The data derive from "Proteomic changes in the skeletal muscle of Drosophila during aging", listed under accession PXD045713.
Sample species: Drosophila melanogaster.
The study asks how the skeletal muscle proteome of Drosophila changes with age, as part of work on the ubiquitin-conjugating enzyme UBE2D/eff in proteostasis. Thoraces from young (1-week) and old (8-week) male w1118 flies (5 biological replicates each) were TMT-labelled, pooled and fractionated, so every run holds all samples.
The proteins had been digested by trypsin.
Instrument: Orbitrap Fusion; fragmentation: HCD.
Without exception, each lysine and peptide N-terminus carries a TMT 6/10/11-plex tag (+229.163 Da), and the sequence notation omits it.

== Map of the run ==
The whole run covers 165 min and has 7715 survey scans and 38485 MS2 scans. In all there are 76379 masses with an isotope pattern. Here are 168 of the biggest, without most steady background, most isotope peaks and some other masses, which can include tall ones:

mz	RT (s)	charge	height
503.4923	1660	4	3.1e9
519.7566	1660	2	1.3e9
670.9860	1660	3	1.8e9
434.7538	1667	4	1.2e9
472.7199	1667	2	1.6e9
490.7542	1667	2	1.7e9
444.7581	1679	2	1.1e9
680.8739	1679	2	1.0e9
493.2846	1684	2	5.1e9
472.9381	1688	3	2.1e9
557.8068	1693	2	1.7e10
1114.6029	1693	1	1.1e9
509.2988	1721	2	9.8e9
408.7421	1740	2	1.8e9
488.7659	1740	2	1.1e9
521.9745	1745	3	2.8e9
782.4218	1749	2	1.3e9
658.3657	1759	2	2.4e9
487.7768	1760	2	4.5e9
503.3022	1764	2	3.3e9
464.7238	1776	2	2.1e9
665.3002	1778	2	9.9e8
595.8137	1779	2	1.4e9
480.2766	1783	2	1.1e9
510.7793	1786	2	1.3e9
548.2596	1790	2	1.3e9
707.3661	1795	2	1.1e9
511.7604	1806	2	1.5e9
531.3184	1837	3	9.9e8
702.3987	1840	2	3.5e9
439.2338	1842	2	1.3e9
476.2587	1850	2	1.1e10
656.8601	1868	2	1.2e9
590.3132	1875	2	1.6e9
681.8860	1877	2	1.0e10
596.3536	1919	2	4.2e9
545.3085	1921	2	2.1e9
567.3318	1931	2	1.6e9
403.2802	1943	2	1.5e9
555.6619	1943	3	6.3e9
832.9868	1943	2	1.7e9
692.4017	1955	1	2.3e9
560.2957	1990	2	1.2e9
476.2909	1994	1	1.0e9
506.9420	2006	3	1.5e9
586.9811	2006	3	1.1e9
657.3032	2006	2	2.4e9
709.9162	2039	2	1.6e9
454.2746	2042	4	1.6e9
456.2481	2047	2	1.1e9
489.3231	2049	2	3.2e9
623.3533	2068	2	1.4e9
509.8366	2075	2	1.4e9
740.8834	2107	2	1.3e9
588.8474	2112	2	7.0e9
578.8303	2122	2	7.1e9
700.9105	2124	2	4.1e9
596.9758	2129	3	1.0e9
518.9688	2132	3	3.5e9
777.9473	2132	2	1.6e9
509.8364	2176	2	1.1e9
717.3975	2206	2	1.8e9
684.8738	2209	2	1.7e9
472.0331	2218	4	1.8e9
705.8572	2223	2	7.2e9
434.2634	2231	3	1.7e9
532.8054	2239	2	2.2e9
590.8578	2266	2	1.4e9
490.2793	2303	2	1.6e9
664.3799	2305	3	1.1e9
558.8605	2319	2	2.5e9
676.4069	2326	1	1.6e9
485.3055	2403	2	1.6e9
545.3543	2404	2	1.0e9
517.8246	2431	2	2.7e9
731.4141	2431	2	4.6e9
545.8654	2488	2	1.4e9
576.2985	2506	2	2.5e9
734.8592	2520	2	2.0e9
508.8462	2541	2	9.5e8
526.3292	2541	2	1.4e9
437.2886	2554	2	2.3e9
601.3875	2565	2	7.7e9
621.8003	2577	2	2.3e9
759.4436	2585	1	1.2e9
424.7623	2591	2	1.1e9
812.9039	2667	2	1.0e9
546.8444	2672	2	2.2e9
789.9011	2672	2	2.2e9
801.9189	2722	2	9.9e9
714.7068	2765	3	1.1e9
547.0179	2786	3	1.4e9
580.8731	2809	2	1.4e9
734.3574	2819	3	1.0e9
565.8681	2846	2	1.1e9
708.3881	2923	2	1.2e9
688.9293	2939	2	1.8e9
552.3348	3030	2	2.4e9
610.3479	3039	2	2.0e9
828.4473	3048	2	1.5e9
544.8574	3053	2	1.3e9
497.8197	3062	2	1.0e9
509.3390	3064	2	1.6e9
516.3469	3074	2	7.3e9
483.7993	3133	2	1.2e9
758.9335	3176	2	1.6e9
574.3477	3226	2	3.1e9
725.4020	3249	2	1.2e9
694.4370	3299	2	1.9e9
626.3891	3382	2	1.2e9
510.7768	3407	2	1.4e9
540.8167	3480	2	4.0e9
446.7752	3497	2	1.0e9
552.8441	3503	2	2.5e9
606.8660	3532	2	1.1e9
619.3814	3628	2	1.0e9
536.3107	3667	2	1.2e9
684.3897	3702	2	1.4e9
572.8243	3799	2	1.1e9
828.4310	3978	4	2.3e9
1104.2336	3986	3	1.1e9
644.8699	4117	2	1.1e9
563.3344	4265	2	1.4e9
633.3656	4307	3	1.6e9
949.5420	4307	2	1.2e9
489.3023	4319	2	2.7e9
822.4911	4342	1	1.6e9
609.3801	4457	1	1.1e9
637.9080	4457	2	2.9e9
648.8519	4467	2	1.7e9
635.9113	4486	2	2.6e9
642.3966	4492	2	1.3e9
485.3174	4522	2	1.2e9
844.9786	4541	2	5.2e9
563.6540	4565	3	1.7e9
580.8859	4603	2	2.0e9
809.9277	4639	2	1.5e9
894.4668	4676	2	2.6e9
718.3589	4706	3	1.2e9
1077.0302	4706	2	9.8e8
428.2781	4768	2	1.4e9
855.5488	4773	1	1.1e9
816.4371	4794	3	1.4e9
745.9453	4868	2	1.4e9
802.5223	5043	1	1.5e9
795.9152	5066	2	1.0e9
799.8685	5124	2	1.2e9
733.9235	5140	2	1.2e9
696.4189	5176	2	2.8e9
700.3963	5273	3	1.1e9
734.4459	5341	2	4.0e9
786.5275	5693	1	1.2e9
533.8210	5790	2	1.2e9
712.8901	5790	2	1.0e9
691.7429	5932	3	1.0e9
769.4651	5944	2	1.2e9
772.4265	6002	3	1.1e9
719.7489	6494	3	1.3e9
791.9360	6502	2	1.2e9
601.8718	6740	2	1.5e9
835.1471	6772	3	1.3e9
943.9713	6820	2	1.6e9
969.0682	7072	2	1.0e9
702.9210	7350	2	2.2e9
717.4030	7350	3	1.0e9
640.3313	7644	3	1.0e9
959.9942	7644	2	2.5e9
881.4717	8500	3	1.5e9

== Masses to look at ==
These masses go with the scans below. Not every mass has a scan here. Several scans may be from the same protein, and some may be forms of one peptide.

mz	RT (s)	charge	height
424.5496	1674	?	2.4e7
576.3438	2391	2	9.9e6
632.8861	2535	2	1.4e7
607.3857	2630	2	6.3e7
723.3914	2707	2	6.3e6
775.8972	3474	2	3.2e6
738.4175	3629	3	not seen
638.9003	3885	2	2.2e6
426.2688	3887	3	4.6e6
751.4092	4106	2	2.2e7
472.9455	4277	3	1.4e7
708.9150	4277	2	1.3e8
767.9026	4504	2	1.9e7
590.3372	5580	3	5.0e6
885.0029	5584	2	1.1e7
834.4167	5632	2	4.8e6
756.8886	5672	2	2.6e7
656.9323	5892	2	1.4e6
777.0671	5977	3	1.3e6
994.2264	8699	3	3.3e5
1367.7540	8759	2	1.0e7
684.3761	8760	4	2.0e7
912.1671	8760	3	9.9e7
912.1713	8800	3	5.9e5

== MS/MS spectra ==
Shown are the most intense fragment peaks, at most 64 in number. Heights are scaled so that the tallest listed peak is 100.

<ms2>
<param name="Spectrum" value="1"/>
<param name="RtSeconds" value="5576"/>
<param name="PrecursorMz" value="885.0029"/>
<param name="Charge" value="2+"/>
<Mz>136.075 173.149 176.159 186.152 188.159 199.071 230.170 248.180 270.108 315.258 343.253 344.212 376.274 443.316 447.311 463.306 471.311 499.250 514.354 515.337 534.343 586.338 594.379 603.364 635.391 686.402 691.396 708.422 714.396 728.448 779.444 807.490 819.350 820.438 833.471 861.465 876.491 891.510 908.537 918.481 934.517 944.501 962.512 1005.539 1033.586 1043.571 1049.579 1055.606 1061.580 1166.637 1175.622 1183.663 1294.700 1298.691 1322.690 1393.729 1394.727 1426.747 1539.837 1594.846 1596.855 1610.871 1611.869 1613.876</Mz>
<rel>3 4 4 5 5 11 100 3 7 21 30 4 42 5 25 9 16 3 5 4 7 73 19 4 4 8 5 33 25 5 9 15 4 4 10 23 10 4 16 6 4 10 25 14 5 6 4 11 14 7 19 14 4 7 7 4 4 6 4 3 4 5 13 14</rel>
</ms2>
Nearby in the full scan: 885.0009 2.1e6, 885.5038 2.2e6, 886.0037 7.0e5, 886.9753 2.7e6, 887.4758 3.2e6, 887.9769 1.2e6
First choice: LQDQFTVNFAK, 0.99
From: Complex I assembly factor TIMMDC1, mitochondrial (Timmdc1, P81928)
Peak identities: 376.274 (y1); 447.311 (y2); 594.379 (y3); 708.422 (y4); 807.490 (y5); 908.537 (y6); 1055.606 (y7); 1183.663 (y8); 1298.691 (y9); 1426.747 (y10); 343.253 (b1); 471.311 (b2); 586.338 (b3); 714.396 (b4); 861.465 (b5); 962.512 (b6); 1061.580 (b7); 1175.622 (b8); 1322.690 (b9); 1393.729 (b10); 691.396 (y4-NH3); 891.510 (y6-NH3); 1166.637 (y8-NH3); 944.501 (b6-H2O); 1043.571 (b7-H2O); 315.258 (a1); 443.316 (a2); 686.402 (a4); 833.471 (a5); 934.517 (a6); 1033.586 (a7); 1294.700 (a9); 876.491 (p-NH3++); 230.170 (intact tag); 1394.727 (b10 13C)

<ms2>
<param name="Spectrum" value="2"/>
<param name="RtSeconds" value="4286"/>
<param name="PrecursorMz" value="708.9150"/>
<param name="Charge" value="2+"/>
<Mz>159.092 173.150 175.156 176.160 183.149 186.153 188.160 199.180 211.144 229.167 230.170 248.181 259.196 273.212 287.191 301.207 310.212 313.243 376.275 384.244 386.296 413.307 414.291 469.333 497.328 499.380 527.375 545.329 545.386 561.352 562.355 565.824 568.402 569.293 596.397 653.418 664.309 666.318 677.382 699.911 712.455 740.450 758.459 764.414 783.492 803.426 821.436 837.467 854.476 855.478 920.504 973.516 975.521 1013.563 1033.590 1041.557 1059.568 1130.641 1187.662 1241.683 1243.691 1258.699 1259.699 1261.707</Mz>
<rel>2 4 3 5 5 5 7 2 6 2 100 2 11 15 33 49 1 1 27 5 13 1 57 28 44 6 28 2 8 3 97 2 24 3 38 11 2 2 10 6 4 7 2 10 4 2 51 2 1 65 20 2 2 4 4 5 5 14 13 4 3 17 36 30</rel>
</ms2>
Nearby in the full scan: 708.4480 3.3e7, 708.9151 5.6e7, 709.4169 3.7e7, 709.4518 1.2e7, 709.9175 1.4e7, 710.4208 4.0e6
First choice: GPLVGSDWK, 0.99
From: Vibrator, isoform B (vib, A0A0B4KGG5)
Peak identities: 376.275 (y1); 562.355 (y2); 677.382 (y3); 764.414 (y4); 821.436 (y5); 920.504 (y6); 1033.590 (y7); 1130.641 (y8); 565.824 (y8++); 287.191 (b1); 384.244 (b2); 497.328 (b3); 596.397 (b4); 653.418 (b5); 740.450 (b6); 855.478 (b7); 1041.557 (b8); 545.329 (y2-NH3); 803.426 (y5-H2O); 837.467 (b7-H2O); 259.196 (a1); 469.333 (a3); 568.402 (a4); 712.455 (a6); 1013.563 (a8); 699.911 (p-H2O++); 183.149 (internal-PL-CO); 211.144 (internal-PL); 310.212 (internal-PLV); 569.293 (internal-PLVGSD); 159.092 (immonium W); 230.170 (intact tag)

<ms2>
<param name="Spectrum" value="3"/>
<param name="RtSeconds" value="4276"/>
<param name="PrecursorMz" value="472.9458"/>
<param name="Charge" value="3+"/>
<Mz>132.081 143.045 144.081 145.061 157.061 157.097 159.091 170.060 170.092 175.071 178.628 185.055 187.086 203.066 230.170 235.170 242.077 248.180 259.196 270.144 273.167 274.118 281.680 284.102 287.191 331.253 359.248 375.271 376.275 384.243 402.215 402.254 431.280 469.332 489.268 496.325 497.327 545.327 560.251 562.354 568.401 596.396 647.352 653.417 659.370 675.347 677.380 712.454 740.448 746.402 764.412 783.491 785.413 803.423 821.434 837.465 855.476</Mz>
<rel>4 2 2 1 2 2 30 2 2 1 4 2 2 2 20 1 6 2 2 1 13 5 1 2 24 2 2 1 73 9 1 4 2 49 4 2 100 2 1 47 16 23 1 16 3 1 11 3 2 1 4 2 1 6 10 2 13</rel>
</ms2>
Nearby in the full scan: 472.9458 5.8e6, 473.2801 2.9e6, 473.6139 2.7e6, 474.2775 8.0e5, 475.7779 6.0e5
Same neutral mass as scan 2, at another charge and at about the same time. Shared peaks include scan 2's b5, b6, b7, y1, y2, y3, y4 and y5.
First choice: GPLVGSDWK, 0.99
From: Vibrator, isoform B (vib, A0A0B4KGG5)
Peak identities: 376.275 (y1); 562.354 (y2); 281.680 (y2++); 677.380 (y3); 764.412 (y4); 821.434 (y5); 287.191 (b1); 384.243 (b2); 497.327 (b3); 596.396 (b4); 653.417 (b5); 740.448 (b6); 855.476 (b7); 359.248 (y1-NH3); 545.327 (y2-NH3); 273.167 (y2-NH3++); 659.370 (y3-H2O); 746.402 (y4-H2O); 803.423 (y5-H2O); 402.215 (y5-H2O++); 837.465 (b7-H2O); 259.196 (a1); 469.332 (a3); 568.401 (a4); 712.454 (a6); 145.061 (internal-GS); 157.097 (internal-VG); 175.071 (internal-SD-CO); 185.055 (internal-SD-H2O); 203.066 (internal-SD); 159.091 (immonium W); 230.170 (intact tag)

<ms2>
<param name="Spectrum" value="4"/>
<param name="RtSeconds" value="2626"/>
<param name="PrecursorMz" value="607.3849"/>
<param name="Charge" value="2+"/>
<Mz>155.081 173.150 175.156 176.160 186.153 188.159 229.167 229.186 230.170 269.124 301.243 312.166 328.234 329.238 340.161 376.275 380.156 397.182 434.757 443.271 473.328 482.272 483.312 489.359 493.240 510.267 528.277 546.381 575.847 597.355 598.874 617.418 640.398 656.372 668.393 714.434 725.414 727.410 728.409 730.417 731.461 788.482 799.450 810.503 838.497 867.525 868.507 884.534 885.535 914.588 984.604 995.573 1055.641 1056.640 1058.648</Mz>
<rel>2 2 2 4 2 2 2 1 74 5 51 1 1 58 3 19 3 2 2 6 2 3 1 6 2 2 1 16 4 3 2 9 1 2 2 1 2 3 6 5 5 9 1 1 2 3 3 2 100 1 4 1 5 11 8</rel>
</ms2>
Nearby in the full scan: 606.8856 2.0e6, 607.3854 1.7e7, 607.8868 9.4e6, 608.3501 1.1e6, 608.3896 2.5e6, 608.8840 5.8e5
First choice: VPGNAGLK, 0.99
From: Carboxylic ester hydrolase (alpha-Est8, Q8MRB9)
Peak identities: 376.275 (y1); 489.359 (y2); 546.381 (y3); 617.418 (y4); 731.461 (y5); 788.482 (y6); 885.535 (y7); 443.271 (y7++); 329.238 (b1); 483.312 (b3); 597.355 (b4); 668.393 (b5); 725.414 (b6); 838.497 (b7); 714.434 (y5-NH3); 868.507 (y7-NH3); 434.757 (y7-NH3++); 301.243 (a1); 640.398 (a5); 810.503 (a7); 598.874 (p-NH3++); 155.081 (internal-PG); 269.124 (internal-PGN); 340.161 (internal-PGNA); 397.182 (internal-PGNAG); 510.267 (internal-PGNAGL); 230.170 (intact tag)

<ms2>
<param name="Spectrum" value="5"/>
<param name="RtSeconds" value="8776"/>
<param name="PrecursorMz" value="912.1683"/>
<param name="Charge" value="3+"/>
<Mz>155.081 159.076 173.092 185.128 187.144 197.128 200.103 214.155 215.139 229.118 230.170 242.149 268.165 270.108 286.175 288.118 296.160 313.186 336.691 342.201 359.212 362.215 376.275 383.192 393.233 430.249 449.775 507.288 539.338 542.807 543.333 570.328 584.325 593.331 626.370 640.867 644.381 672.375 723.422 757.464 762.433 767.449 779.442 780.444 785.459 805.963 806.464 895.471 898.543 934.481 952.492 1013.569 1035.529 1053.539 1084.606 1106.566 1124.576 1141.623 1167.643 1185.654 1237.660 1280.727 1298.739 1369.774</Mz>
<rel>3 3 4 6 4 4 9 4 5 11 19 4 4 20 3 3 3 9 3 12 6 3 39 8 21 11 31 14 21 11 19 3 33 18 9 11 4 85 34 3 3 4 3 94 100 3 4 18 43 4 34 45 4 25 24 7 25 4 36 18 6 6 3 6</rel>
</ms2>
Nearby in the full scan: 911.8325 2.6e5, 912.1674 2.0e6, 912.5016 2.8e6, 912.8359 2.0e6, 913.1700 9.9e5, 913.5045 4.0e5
First choice: EALELLDATLAQLATGDGPSYK, 0.99
From: Cystatin-like protein (Cys, P23779)
Peak identities: 376.275 (y1); 539.338 (y2); 626.370 (y3); 723.422 (y4); 362.215 (y4++); 780.444 (y5); 895.471 (y6); 952.492 (y7); 1053.539 (y8); 1124.576 (y9); 1237.660 (y10); 359.212 (b1); 430.249 (b2); 543.333 (b3); 672.375 (b4); 785.459 (b5); 898.543 (b6); 1013.569 (b7); 1084.606 (b8); 1185.654 (b9); 1298.739 (b10); 1369.774 (b11); 762.433 (y5-H2O); 934.481 (y7-H2O); 1035.529 (y8-H2O); 1106.566 (y9-H2O); 767.449 (b5-H2O); 1167.643 (b9-H2O); 1280.727 (b10-H2O); 644.381 (a4); 757.464 (a5); 155.081 (internal-GP); 159.076 (internal-TG); 173.092 (internal-AT); 185.128 (internal-AL); 187.144 (internal-TL-CO); 197.128 (internal-TL-H2O); 200.103 (internal-AQ); 214.155 (internal-QL-CO); 215.139 (internal-TL); 229.118 (internal-LD); 242.149 (internal-QL); 268.165 (internal-ATL-H2O); 270.108 (internal-DGP); 286.175 (internal-ATL); 288.118 (internal-DAT); 313.186 (internal-LAQ); 342.201 (internal-LLD); 230.170 (intact tag)

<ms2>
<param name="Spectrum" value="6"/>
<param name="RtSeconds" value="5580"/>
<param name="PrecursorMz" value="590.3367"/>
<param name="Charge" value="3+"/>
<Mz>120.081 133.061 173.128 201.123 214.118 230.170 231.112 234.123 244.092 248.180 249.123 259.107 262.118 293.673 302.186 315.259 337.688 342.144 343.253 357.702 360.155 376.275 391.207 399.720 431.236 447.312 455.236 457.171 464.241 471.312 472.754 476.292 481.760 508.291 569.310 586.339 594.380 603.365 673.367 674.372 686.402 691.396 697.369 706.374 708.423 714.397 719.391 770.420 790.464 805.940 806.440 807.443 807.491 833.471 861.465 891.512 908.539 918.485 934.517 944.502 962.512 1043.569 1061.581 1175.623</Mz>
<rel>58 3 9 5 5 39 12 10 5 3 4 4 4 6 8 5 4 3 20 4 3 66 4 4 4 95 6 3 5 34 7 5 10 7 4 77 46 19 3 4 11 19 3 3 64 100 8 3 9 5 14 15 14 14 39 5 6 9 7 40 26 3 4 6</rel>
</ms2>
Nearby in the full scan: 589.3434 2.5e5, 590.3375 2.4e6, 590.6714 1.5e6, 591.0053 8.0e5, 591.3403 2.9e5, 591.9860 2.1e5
Same neutral mass as scan 1, at another charge and at about the same time. Shared peaks include scan 1's b7, b8, y1, y2, y3, y4, y5 and y6.
First choice: LQDQFTVNFAK, 0.99
From: Complex I assembly factor TIMMDC1, mitochondrial (Timmdc1, P81928)
Peak identities: 376.275 (y1); 447.312 (y2); 594.380 (y3); 708.423 (y4); 807.491 (y5); 908.539 (y6); 343.253 (b1); 471.312 (b2); 586.339 (b3); 714.397 (b4); 861.465 (b5); 962.512 (b6); 1061.581 (b7); 1175.623 (b8); 691.396 (y4-NH3); 790.464 (y5-NH3); 891.512 (y6-NH3); 569.310 (b3-NH3); 697.369 (b4-NH3); 944.502 (b6-H2O); 1043.569 (b7-H2O); 315.259 (a1); 686.402 (a4); 833.471 (a5); 934.517 (a6); 173.128 (internal-TV-CO); 201.123 (internal-TV); 214.118 (internal-VN); 231.112 (internal-FT-H2O); 234.123 (internal-NF-CO); 244.092 (internal-QD); 249.123 (internal-FT); 262.118 (internal-NF); 120.081 (immonium F); 230.170 (intact tag)

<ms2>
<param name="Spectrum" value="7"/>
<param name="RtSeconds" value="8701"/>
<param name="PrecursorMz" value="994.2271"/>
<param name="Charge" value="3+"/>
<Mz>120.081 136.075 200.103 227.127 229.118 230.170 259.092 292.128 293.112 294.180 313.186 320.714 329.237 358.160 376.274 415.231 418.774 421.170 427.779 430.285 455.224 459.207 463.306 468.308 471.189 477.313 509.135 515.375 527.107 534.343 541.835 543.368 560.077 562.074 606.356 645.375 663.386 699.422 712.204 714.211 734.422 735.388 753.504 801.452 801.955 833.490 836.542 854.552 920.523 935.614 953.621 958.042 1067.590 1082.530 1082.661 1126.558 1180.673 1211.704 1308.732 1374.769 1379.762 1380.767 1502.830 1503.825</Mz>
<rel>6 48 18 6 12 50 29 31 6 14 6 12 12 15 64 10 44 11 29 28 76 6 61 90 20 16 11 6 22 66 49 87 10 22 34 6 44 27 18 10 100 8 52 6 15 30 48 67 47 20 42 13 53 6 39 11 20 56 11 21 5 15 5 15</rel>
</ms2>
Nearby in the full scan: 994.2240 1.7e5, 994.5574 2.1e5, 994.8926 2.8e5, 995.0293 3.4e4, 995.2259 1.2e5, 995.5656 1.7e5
First choice: VTLPLTVEEYQVAQLFSVAEASK, 0.99
From: Vibrator, isoform B (vib, A0A0B4KGG5)
Peak identities: 376.274 (y1); 463.306 (y2); 534.343 (y3); 663.386 (y4); 734.422 (y5); 833.490 (y6); 920.523 (y7); 1067.590 (y8); 1180.673 (y9); 1308.732 (y10); 1379.762 (y11); 329.237 (b1); 430.285 (b2); 543.368 (b3); 753.504 (b5); 854.552 (b6); 953.621 (b7); 1082.661 (b8); 1211.704 (b9); 1374.769 (b10); 1502.830 (b11); 645.375 (y4-H2O); 836.542 (b6-H2O); 935.614 (b7-H2O); 515.375 (a3); 200.103 (internal-AQ); 229.118 (internal-VE); 259.092 (internal-EE); 292.128 (internal-YQ); 293.112 (internal-EY); 313.186 (internal-AQL); 358.160 (internal-VEE); 421.170 (internal-EYQ); 459.207 (internal-TVEE); 120.081 (immonium F); 136.075 (immonium Y); 230.170 (intact tag)

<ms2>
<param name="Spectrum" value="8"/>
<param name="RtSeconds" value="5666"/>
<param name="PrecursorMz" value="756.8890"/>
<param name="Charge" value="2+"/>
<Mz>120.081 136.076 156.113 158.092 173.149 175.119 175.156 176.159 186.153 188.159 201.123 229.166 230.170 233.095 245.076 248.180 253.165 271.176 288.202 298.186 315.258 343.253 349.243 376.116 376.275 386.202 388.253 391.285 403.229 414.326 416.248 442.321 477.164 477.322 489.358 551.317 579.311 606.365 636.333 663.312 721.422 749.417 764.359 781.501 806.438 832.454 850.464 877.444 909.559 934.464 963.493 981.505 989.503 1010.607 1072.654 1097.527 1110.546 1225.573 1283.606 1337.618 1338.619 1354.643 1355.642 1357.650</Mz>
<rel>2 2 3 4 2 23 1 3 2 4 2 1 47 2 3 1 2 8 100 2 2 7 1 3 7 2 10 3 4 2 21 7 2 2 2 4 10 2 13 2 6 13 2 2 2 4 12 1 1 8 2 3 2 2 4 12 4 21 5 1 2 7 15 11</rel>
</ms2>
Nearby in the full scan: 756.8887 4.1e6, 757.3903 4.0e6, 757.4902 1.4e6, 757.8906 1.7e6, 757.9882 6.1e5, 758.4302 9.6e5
First choice: WYGLTMEDIR, 0.99
From: Vibrator, isoform B (vib, A0A0B4KGG5)
Peak identities: 175.119 (y1); 288.202 (y2); 403.229 (y3); 663.312 (y5); 764.359 (y6); 877.444 (y7); 934.464 (y8); 1097.527 (y9); 416.248 (b1); 579.311 (b2); 636.333 (b3); 749.417 (b4); 850.464 (b5); 981.505 (b6); 1110.546 (b7); 1225.573 (b8); 158.092 (y1-NH3); 271.176 (y2-NH3); 386.202 (y3-NH3); 832.454 (b5-H2O); 963.493 (b6-H2O); 388.253 (a1); 551.317 (a2); 721.422 (a4); 233.095 (internal-TM); 245.076 (internal-ED); 376.116 (internal-MED); 477.164 (internal-TMED); 136.076 (immonium Y); 230.170 (intact tag)

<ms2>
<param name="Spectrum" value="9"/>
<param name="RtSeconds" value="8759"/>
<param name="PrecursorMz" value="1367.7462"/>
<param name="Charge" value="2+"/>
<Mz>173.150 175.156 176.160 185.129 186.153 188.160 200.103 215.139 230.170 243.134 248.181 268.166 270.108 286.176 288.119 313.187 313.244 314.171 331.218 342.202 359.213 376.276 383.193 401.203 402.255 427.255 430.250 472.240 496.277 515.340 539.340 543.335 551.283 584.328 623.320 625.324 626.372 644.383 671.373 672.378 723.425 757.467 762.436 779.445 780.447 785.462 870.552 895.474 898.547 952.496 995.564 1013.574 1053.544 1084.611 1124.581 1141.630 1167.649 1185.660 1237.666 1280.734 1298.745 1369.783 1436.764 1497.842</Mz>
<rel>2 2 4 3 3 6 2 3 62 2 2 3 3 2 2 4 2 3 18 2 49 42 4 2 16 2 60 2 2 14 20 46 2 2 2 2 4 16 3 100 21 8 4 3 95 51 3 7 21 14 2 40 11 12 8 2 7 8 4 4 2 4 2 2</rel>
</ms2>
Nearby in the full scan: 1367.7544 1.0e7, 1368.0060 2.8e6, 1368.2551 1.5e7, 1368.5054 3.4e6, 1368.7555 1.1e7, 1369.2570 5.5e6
The same neutral mass as scan 5, at another charge and at about the same time. Recurring here: scan 5's y3, y4, y5, y6, y7, y8, y9 and y10.
First choice: EALELLDATLAQLATGDGPSYK, 0.99
From: Cystatin-like protein (Cys, P23779)
Peak identities: 376.276 (y1); 539.340 (y2); 626.372 (y3); 723.425 (y4); 780.447 (y5); 895.474 (y6); 952.496 (y7); 1053.544 (y8); 1124.581 (y9); 1237.666 (y10); 1436.764 (y12); 359.213 (b1); 430.250 (b2); 543.335 (b3); 672.378 (b4); 785.462 (b5); 898.547 (b6); 1013.574 (b7); 1084.611 (b8); 1185.660 (b9); 1298.745 (b10); 1369.783 (b11); 1497.842 (b12); 762.436 (y5-H2O); 995.564 (b7-H2O); 1167.649 (b9-H2O); 1280.734 (b10-H2O); 331.218 (a1); 402.255 (a2); 515.340 (a3); 644.383 (a4); 757.467 (a5); 870.552 (a6); 185.129 (internal-AL); 200.103 (internal-AQ); 215.139 (internal-TL); 243.134 (internal-LE); 268.166 (internal-ATL-H2O); 270.108 (internal-DGP); 286.176 (internal-ATL); 288.119 (internal-DAT); 313.187 (internal-LAQ); 314.171 (internal-ALE); 342.202 (internal-LLD); 401.203 (internal-LDAT); 427.255 (internal-ALEL); 230.170 (intact tag)

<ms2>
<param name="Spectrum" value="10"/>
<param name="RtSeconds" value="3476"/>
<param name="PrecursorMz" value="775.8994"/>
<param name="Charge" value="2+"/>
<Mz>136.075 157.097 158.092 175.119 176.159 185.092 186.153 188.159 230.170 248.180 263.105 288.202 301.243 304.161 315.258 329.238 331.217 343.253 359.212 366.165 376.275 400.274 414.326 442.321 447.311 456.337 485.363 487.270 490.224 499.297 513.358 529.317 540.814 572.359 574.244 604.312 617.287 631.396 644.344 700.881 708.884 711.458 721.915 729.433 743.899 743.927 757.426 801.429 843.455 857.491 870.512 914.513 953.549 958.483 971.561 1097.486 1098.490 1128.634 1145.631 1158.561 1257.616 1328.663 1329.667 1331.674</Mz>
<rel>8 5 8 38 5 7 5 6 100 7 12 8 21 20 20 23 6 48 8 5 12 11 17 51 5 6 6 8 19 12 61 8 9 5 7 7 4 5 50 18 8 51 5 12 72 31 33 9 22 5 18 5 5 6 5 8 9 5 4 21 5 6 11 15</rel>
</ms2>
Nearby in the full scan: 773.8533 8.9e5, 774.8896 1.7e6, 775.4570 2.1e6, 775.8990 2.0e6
First choice: VAEDIITM(ox)EER, 0.99
From: Carboxylic ester hydrolase (alpha-Est8, Q8MRB9)
Peak identities: 175.119 (y1); 304.161 (y2); 329.238 (b1); 400.274 (b2); 529.317 (b3); 644.344 (b4); 757.426 (b5); 870.512 (b6); 971.561 (b7); 158.092 (y1-NH3); 617.287 (y5-CH4SO); 843.455 (y7-CH4SO); 958.483 (y8-CH4SO); 1158.561 (y10-CH4SO); 953.549 (b7-H2O); 301.243 (a1); 729.433 (a5); 743.899 (p-CH4SO++); 230.170 (intact tag)

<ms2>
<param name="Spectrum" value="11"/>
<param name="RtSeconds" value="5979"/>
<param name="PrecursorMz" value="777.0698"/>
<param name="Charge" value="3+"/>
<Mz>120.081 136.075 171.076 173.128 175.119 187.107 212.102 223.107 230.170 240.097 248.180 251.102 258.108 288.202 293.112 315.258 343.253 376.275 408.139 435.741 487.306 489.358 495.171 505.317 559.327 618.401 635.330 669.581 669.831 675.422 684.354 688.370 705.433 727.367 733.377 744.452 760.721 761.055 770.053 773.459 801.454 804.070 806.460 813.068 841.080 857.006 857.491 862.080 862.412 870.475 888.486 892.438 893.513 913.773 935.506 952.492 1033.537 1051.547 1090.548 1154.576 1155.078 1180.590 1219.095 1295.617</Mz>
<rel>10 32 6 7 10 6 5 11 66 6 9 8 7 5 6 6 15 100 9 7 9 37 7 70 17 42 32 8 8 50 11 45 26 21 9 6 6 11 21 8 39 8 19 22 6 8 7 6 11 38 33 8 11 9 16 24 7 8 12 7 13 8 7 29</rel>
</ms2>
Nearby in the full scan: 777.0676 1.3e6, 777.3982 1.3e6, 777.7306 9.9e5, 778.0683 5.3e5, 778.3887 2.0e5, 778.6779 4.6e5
First choice: ITDEISYEDVEMGELK, 0.99
From: Integrator complex subunit 4 (IntS4, Q9W3E1)
Peak identities: 376.275 (y1); 489.358 (y2); 618.401 (y3); 675.422 (y4); 806.460 (y5); 935.506 (y6); 343.253 (b1); 559.327 (b3); 688.370 (b4); 801.454 (b5); 888.486 (b6); 1051.547 (b7); 1180.590 (b8); 1295.617 (b9); 870.475 (b6-H2O); 1033.537 (b7-H2O); 315.258 (a1); 773.459 (a5); 223.107 (internal-SY-CO); 251.102 (internal-SY); 293.112 (internal-YE); 408.139 (internal-YED); 495.171 (internal-SYED); 136.075 (immonium Y); 230.170 (intact tag)

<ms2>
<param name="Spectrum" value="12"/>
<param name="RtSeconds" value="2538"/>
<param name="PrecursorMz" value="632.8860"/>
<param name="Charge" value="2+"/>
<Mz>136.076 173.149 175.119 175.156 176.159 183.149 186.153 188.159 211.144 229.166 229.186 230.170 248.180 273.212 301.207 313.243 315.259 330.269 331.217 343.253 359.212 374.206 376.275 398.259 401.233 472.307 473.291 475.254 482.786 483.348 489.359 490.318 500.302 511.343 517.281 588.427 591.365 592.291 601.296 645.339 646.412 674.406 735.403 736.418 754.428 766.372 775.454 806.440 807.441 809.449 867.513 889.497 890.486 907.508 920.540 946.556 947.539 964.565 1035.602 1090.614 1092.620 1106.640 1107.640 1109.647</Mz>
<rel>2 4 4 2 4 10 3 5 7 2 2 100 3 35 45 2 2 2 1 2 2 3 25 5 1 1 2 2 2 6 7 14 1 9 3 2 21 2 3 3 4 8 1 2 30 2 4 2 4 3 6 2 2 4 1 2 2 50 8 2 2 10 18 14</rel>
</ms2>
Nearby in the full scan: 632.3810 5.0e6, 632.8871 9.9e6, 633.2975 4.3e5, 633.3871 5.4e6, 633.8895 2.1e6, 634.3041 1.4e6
First choice: APIYTNK, 0.95
From: SH2/SH3 adapter protein dreadlocks (dock, Q8IPW2)
Peak identities: 376.275 (y1); 490.318 (y2); 591.365 (y3); 754.428 (y4); 867.513 (y5); 964.565 (y6); 482.786 (y6++); 301.207 (b1); 398.259 (b2); 511.343 (b3); 674.406 (b4); 775.454 (b5); 889.497 (b6); 472.307 (y2-H2O); 473.291 (y2-NH3); 736.418 (y4-H2O); 946.556 (y6-H2O); 947.539 (y6-NH3); 273.212 (a1); 483.348 (a3); 646.412 (a4); 183.149 (internal-PI-CO); 211.144 (internal-PI); 374.206 (internal-PIY); 475.254 (internal-PIYT); 136.076 (immonium Y); 230.170 (intact tag)

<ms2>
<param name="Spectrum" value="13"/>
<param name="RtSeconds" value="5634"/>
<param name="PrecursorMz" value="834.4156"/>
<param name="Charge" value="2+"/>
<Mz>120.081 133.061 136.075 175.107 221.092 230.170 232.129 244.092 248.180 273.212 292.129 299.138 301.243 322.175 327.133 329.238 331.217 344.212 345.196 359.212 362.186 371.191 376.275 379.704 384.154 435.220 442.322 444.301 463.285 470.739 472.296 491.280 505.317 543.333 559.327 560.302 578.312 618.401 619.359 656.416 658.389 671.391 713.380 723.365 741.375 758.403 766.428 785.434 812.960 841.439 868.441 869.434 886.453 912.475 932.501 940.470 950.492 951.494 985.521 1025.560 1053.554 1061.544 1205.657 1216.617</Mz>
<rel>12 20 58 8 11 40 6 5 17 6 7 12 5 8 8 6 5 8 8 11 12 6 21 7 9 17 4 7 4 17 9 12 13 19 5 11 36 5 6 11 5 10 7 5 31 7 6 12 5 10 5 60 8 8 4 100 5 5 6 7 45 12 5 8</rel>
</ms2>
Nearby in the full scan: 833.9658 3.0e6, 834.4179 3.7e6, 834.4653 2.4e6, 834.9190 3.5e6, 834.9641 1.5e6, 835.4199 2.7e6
First choice: NFSYQALYYGVN, 0.99
From: GEO07745p1 (BcDNA:RE41194, Q9VWT7)
Peak identities: 133.061 (y1); 232.129 (y2); 344.212 (b1); 491.280 (b2); 578.312 (b3); 741.375 (b4); 869.434 (b5); 940.470 (b6); 1053.554 (b7); 1216.617 (b8); 560.302 (b3-H2O); 723.365 (b4-H2O); 463.285 (a2); 713.380 (a4); 841.439 (a5); 912.475 (a6); 1025.560 (a7); 221.092 (internal-YG); 292.129 (internal-YQ); 299.138 (internal-YY-CO); 327.133 (internal-YY); 384.154 (internal-YYG); 120.081 (immonium F); 136.075 (immonium Y); 230.170 (intact tag)

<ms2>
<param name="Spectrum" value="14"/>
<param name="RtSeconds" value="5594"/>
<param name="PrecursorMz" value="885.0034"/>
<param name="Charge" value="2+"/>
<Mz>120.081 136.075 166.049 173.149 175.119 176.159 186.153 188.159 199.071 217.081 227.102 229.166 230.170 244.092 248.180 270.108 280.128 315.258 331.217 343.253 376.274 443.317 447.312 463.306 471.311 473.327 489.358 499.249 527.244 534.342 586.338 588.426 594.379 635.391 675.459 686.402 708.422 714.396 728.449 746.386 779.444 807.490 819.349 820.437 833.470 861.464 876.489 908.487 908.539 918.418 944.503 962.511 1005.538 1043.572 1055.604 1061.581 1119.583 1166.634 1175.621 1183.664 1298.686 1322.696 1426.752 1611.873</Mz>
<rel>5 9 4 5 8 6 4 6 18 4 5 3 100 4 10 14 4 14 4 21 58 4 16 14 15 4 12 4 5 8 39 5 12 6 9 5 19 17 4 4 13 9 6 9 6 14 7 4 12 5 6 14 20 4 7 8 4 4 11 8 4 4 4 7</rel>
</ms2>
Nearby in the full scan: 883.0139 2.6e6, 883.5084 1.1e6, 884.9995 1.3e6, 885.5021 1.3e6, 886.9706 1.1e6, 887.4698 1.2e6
Same precursor as scan 1 and at about the same time. Recurring here: scan 1's y3, y4, y5, y6, y7, y8, y9 and y10.
First choice: LQDQFTVNFAK, 0.99
From: Complex I assembly factor TIMMDC1, mitochondrial (Timmdc1, P81928)
Peak identities: 376.274 (y1); 447.312 (y2); 594.379 (y3); 708.422 (y4); 807.490 (y5); 908.539 (y6); 1055.604 (y7); 1183.664 (y8); 1298.686 (y9); 1426.752 (y10); 343.253 (b1); 471.311 (b2); 586.338 (b3); 714.396 (b4); 861.464 (b5); 962.511 (b6); 1061.581 (b7); 1175.621 (b8); 1322.696 (b9); 1166.634 (y8-NH3); 944.503 (b6-H2O); 1043.572 (b7-H2O); 315.258 (a1); 443.317 (a2); 686.402 (a4); 833.470 (a5); 876.489 (p-NH3++); 244.092 (internal-QD); 120.081 (immonium F); 230.170 (intact tag)

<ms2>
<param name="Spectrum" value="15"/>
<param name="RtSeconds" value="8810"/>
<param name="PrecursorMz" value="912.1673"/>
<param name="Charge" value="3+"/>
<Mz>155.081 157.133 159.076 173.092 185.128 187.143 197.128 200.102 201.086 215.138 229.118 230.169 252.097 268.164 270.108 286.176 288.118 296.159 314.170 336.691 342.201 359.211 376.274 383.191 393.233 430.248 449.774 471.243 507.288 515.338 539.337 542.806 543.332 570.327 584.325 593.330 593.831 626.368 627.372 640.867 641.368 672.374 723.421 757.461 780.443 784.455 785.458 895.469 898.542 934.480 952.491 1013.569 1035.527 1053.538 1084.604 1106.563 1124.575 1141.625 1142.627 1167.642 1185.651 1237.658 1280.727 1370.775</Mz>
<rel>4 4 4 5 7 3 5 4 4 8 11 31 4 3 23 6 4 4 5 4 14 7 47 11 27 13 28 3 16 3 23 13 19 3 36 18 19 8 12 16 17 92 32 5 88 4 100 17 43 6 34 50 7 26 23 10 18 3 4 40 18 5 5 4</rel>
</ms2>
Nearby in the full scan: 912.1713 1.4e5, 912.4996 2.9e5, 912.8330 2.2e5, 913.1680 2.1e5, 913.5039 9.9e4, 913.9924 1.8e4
Same neutral mass as scan 9, in a different charge state. The peaks in common include scan 9's y3, y4, y5, y6, y7, y8, y9 and y10.
First choice: EALELLDATLAQLATGDGPSYK, 0.99
From: Cystatin-like protein (Cys, P23779)
Peak identities: 376.274 (y1); 539.337 (y2); 626.368 (y3); 723.421 (y4); 780.443 (y5); 895.469 (y6); 952.491 (y7); 1053.538 (y8); 1124.575 (y9); 1237.658 (y10); 359.211 (b1); 430.248 (b2); 543.332 (b3); 672.374 (b4); 785.458 (b5); 898.542 (b6); 1013.569 (b7); 1084.604 (b8); 1185.651 (b9); 934.480 (y7-H2O); 1035.527 (y8-H2O); 1106.563 (y9-H2O); 1167.642 (b9-H2O); 1280.727 (b10-H2O); 515.338 (a3); 757.461 (a5); 155.081 (internal-GP); 157.133 (internal-AL-CO); 159.076 (internal-TG); 173.092 (internal-AT); 185.128 (internal-AL); 187.143 (internal-TL-CO); 197.128 (internal-TL-H2O); 200.102 (internal-AQ); 215.138 (internal-TL); 229.118 (internal-LD); 268.164 (internal-ATL-H2O); 270.108 (internal-DGP); 286.176 (internal-ATL); 288.118 (internal-DAT); 296.159 (internal-ALE-H2O); 314.170 (internal-ALE); 342.201 (internal-LLD); 471.243 (internal-ELLD); 230.169 (intact tag)

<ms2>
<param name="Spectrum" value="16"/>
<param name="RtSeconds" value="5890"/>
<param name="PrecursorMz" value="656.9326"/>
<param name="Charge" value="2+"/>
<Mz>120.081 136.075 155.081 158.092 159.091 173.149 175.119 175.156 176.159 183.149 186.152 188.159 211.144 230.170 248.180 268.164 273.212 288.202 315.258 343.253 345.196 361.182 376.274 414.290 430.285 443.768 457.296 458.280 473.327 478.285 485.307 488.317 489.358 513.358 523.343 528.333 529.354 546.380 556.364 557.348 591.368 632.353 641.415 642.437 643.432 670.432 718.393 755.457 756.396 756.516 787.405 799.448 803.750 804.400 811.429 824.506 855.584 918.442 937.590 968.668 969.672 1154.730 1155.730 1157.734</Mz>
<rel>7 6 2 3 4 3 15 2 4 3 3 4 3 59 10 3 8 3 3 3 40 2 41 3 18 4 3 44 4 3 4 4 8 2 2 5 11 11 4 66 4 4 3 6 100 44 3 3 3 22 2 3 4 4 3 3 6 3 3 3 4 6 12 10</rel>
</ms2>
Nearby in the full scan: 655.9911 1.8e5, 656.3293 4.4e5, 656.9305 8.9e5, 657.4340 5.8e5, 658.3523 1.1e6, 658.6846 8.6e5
First choice: DLVLPGIK, 0.99
From: Su(Var)2-HP2, isoform A (Su(var)2-HP2, A1Z9S6)
Peak identities: 376.274 (y1); 489.358 (y2); 546.380 (y3); 643.432 (y4); 756.516 (y5); 855.584 (y6); 968.668 (y7); 345.196 (b1); 458.280 (b2); 557.348 (b3); 670.432 (b4); 824.506 (b6); 937.590 (b7); 430.285 (a2); 529.354 (a3); 642.437 (a4); 155.081 (internal-PG); 183.149 (internal-LP-CO); 211.144 (internal-LP); 268.164 (internal-LPG); 230.170 (intact tag); 969.672 (y7 13C)

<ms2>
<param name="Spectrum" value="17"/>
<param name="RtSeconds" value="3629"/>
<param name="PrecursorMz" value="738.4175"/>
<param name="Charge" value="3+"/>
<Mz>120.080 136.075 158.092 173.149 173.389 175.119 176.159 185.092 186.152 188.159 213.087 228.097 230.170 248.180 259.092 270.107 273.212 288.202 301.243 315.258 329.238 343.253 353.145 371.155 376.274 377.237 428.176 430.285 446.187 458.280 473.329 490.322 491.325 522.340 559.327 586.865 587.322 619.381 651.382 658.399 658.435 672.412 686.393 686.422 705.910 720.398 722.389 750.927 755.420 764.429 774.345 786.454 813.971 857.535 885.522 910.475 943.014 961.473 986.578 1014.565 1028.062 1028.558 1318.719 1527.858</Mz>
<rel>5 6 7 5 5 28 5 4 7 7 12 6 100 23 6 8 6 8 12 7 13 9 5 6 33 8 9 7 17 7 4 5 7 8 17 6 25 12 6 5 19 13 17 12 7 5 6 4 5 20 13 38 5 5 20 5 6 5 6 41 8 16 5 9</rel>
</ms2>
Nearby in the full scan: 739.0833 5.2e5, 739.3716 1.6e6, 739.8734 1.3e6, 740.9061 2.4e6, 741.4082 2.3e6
First choice: VEEVPEEEKPISTLR, 0.99
From: Sodium channel protein 60E (NaCP60E, Q9W0Y8)
Peak identities: 175.119 (y1); 288.202 (y2); 686.422 (y6); 522.340 (y7++); 586.865 (y8++); 651.382 (y9++); 813.971 (y12++); 943.014 (y14++); 329.238 (b1); 458.280 (b2); 587.322 (b3); 686.393 (b4); 1527.858 (b9); 764.429 (b9++); 158.092 (y1-NH3); 755.420 (b9-H2O++); 301.243 (a1); 430.285 (a2); 559.327 (a3); 658.399 (a4); 230.170 (intact tag)

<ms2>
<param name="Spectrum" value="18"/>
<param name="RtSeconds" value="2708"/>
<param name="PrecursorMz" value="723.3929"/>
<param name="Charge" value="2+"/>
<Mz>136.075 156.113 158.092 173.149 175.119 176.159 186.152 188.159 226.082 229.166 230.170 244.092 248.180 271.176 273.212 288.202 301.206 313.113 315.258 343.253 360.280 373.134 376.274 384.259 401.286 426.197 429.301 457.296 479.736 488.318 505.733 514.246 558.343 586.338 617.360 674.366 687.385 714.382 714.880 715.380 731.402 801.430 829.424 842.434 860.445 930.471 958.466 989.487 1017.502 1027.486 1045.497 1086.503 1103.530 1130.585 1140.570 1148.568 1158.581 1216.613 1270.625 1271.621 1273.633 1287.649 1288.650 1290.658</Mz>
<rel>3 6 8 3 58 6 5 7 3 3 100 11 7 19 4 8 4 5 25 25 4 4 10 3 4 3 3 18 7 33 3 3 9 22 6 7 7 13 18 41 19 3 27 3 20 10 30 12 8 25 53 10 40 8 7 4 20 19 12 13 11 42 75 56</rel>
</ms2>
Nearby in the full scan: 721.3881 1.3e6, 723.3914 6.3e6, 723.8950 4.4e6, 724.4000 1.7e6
First choice: LNEENESIIR, 0.99
From: Autophagy-related 16, isoform F (Atg16, B7Z0R7)
Peak identities: 175.119 (y1); 288.202 (y2); 401.286 (y3); 488.318 (y4); 617.360 (y5); 731.402 (y6); 860.445 (y7); 989.487 (y8); 1103.530 (y9); 343.253 (b1); 457.296 (b2); 586.338 (b3); 715.380 (b4); 829.424 (b5); 958.466 (b6); 1045.497 (b7); 1158.581 (b8); 158.092 (y1-NH3); 271.176 (y2-NH3); 384.259 (y3-NH3); 842.434 (y7-H2O); 1086.503 (y9-NH3); 1027.486 (b7-H2O); 1140.570 (b8-H2O); 315.258 (a1); 429.301 (a2); 558.343 (a3); 687.385 (a4); 801.430 (a5); 930.471 (a6); 1017.502 (a7); 1130.585 (a8); 714.382 (p-H2O++); 714.880 (p-NH3++); 226.082 (internal-NE-H2O); 244.092 (internal-NE); 373.134 (internal-NEE); 230.170 (intact tag)

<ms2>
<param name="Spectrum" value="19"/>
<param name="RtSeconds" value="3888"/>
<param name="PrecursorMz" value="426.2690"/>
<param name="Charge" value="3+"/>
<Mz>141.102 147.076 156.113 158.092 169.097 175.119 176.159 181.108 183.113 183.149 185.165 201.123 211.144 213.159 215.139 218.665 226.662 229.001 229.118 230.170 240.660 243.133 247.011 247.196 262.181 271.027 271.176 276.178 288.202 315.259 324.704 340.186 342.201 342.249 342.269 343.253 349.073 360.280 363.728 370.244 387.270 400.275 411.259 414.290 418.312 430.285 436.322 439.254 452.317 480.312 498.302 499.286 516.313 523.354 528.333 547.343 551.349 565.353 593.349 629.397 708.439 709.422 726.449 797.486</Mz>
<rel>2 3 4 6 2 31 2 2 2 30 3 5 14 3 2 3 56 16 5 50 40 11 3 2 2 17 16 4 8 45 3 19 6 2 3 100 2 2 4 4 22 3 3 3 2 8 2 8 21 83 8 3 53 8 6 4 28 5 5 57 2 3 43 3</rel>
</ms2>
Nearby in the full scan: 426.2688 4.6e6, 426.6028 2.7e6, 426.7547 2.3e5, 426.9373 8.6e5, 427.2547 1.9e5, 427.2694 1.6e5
First choice: IHAPLEVLR, 0.99
From: Anoctamin (subdued, A0A0B4JCY1)
Peak identities: 175.119 (y1); 288.202 (y2); 387.270 (y3); 516.313 (y4); 629.397 (y5); 726.449 (y6); 363.728 (y6++); 797.486 (y7); 343.253 (b1); 480.312 (b2); 240.660 (b2++); 551.349 (b3); 276.178 (b3++); 324.704 (b4++); 158.092 (y1-NH3); 271.176 (y2-NH3); 370.244 (y3-NH3); 498.302 (y4-H2O); 499.286 (y4-NH3); 708.439 (y6-H2O); 709.422 (y6-NH3); 315.259 (a1); 452.317 (a2); 523.354 (a3); 141.102 (internal-AP-CO); 169.097 (internal-AP); 183.149 (internal-PL-CO); 185.165 (internal-VL-CO); 201.123 (internal-EV-CO); 211.144 (internal-PL); 213.159 (internal-VL); 215.139 (internal-LE-CO); 229.118 (internal-EV); 243.133 (internal-LE); 340.186 (internal-PLE); 342.201 (internal-LEV); 439.254 (internal-PLEV); 230.170 (intact tag)

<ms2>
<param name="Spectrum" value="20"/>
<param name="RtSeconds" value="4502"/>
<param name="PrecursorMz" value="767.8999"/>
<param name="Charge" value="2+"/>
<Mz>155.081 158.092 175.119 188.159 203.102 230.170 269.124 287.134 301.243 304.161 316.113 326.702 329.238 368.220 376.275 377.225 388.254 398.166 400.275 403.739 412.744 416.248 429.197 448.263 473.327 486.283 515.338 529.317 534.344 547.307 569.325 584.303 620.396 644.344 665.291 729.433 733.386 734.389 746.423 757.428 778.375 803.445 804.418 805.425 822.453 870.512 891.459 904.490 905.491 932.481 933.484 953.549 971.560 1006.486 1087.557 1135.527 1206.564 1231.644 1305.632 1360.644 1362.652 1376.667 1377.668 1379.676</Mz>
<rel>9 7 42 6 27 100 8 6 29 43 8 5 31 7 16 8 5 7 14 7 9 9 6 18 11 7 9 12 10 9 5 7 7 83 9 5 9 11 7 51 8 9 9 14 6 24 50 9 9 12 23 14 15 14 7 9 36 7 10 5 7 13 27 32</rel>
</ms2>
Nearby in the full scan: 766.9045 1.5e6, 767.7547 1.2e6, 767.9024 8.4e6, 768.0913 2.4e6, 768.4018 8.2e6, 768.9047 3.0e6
Relative to scan 10, this peptide measures about 16.00 Da lighter. Recurring here: that scan's b2, b3, b4, b5, b6, b7, y1 and y2.
First choice: VAEDIITMEER, 0.99
From: Carboxylic ester hydrolase (alpha-Est8, Q8MRB9)
Peak identities: 175.119 (y1); 304.161 (y2); 665.291 (y5); 778.375 (y6); 891.459 (y7); 1006.486 (y8); 1135.527 (y9); 1206.564 (y10); 329.238 (b1); 400.275 (b2); 529.317 (b3); 644.344 (b4); 757.428 (b5); 870.512 (b6); 971.560 (b7); 1231.644 (b9); 158.092 (y1-NH3); 287.134 (y2-NH3); 953.549 (b7-H2O); 301.243 (a1); 729.433 (a5); 316.113 (internal-AED); 429.197 (internal-AEDI); 230.170 (intact tag)

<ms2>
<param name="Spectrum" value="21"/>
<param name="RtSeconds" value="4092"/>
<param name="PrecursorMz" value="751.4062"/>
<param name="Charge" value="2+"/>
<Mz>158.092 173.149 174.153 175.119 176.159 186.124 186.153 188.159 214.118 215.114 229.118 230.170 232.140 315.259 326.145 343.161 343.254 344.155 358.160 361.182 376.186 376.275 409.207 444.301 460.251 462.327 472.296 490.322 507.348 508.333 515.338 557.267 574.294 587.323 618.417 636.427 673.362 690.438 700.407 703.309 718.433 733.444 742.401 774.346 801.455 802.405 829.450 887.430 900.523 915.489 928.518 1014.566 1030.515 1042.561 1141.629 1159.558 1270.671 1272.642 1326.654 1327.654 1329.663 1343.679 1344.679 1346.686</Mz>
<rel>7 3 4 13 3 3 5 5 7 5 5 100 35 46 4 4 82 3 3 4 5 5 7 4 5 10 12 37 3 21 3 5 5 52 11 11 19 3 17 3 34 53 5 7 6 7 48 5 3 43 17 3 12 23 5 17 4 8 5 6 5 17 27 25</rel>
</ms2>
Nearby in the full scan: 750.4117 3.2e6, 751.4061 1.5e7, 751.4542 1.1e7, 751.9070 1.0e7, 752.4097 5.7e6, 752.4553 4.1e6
First choice: LEDIEVNVEGR, 0.99
From: RE40504p (jbug, Q058S6)
Peak identities: 175.119 (y1); 232.140 (y2); 361.182 (y3); 460.251 (y4); 574.294 (y5); 673.362 (y6); 802.405 (y7); 915.489 (y8); 1030.515 (y9); 1159.558 (y10); 343.254 (b1); 472.296 (b2); 587.323 (b3); 700.407 (b4); 829.450 (b5); 928.518 (b6); 1042.561 (b7); 1141.629 (b8); 1270.671 (b9); 158.092 (y1-NH3); 215.114 (y2-NH3); 344.155 (y3-NH3); 557.267 (y5-NH3); 315.259 (a1); 444.301 (a2); 801.455 (a5); 900.523 (a6); 1014.566 (a7); 742.401 (p-H2O++); 186.124 (internal-VN-CO); 214.118 (internal-VN); 229.118 (internal-DI); 343.161 (internal-EVN); 358.160 (internal-EDI); 230.170 (intact tag)

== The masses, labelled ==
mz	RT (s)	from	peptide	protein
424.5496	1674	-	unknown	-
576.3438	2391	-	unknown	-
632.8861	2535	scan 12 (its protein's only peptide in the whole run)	APIYTNK	dock (rests on one peptide)
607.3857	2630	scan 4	VPGNAGLK	alpha-Est8
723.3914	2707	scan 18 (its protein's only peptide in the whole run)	LNEENESIIR	Atg16 (rests on one peptide)
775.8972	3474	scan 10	VAEDIITM(ox)EER	alpha-Est8
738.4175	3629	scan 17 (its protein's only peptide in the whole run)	VEEVPEEEKPISTLR	NaCP60E (rests on one peptide)
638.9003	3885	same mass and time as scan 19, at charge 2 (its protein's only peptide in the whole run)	IHAPLEVLR	subdued (rests on one peptide)
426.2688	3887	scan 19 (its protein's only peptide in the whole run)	IHAPLEVLR	subdued (rests on one peptide)
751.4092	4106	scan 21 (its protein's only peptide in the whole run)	LEDIEVNVEGR	jbug (rests on one peptide)
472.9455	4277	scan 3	GPLVGSDWK	vib
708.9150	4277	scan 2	GPLVGSDWK	vib
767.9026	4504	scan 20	VAEDIITMEER	alpha-Est8
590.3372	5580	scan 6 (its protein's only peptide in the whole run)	LQDQFTVNFAK	Timmdc1 (rests on one peptide)
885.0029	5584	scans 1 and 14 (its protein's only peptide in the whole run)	LQDQFTVNFAK	Timmdc1 (rests on one peptide)
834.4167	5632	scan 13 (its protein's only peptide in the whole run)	NFSYQALYYGVN	GEO07745p1 (Q9VWT7) (rests on one peptide)
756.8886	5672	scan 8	WYGLTMEDIR	vib
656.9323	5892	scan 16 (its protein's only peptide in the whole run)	DLVLPGIK	Su(var)2-HP2 (rests on one peptide)
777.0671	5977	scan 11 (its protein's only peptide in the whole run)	ITDEISYEDVEMGELK	IntS4 (rests on one peptide)
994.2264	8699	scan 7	VTLPLTVEEYQVAQLFSVAEASK	vib
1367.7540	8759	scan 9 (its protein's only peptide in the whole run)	EALELLDATLAQLATGDGPSYK	Cys (rests on one peptide)
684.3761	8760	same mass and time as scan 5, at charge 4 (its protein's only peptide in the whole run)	EALELLDATLAQLATGDGPSYK	Cys (rests on one peptide)
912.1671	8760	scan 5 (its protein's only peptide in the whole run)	EALELLDATLAQLATGDGPSYK	Cys (rests on one peptide)
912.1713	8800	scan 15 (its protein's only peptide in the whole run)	EALELLDATLAQLATGDGPSYK	Cys (rests on one peptide)

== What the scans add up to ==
- Scans 2, 3, 7 and 8: 3 peptides of Vibrator, isoform B (vib, A0A0B4KGG5). These scans cover residues 8-30, 177-185 and 237-246 of its 273 residues.
- Scans 4, 10 and 20: 2 peptides of Carboxylic ester hydrolase (alpha-Est8, Q8MRB9). These scans cover residues 182-189 and 294-304 of its 574 residues.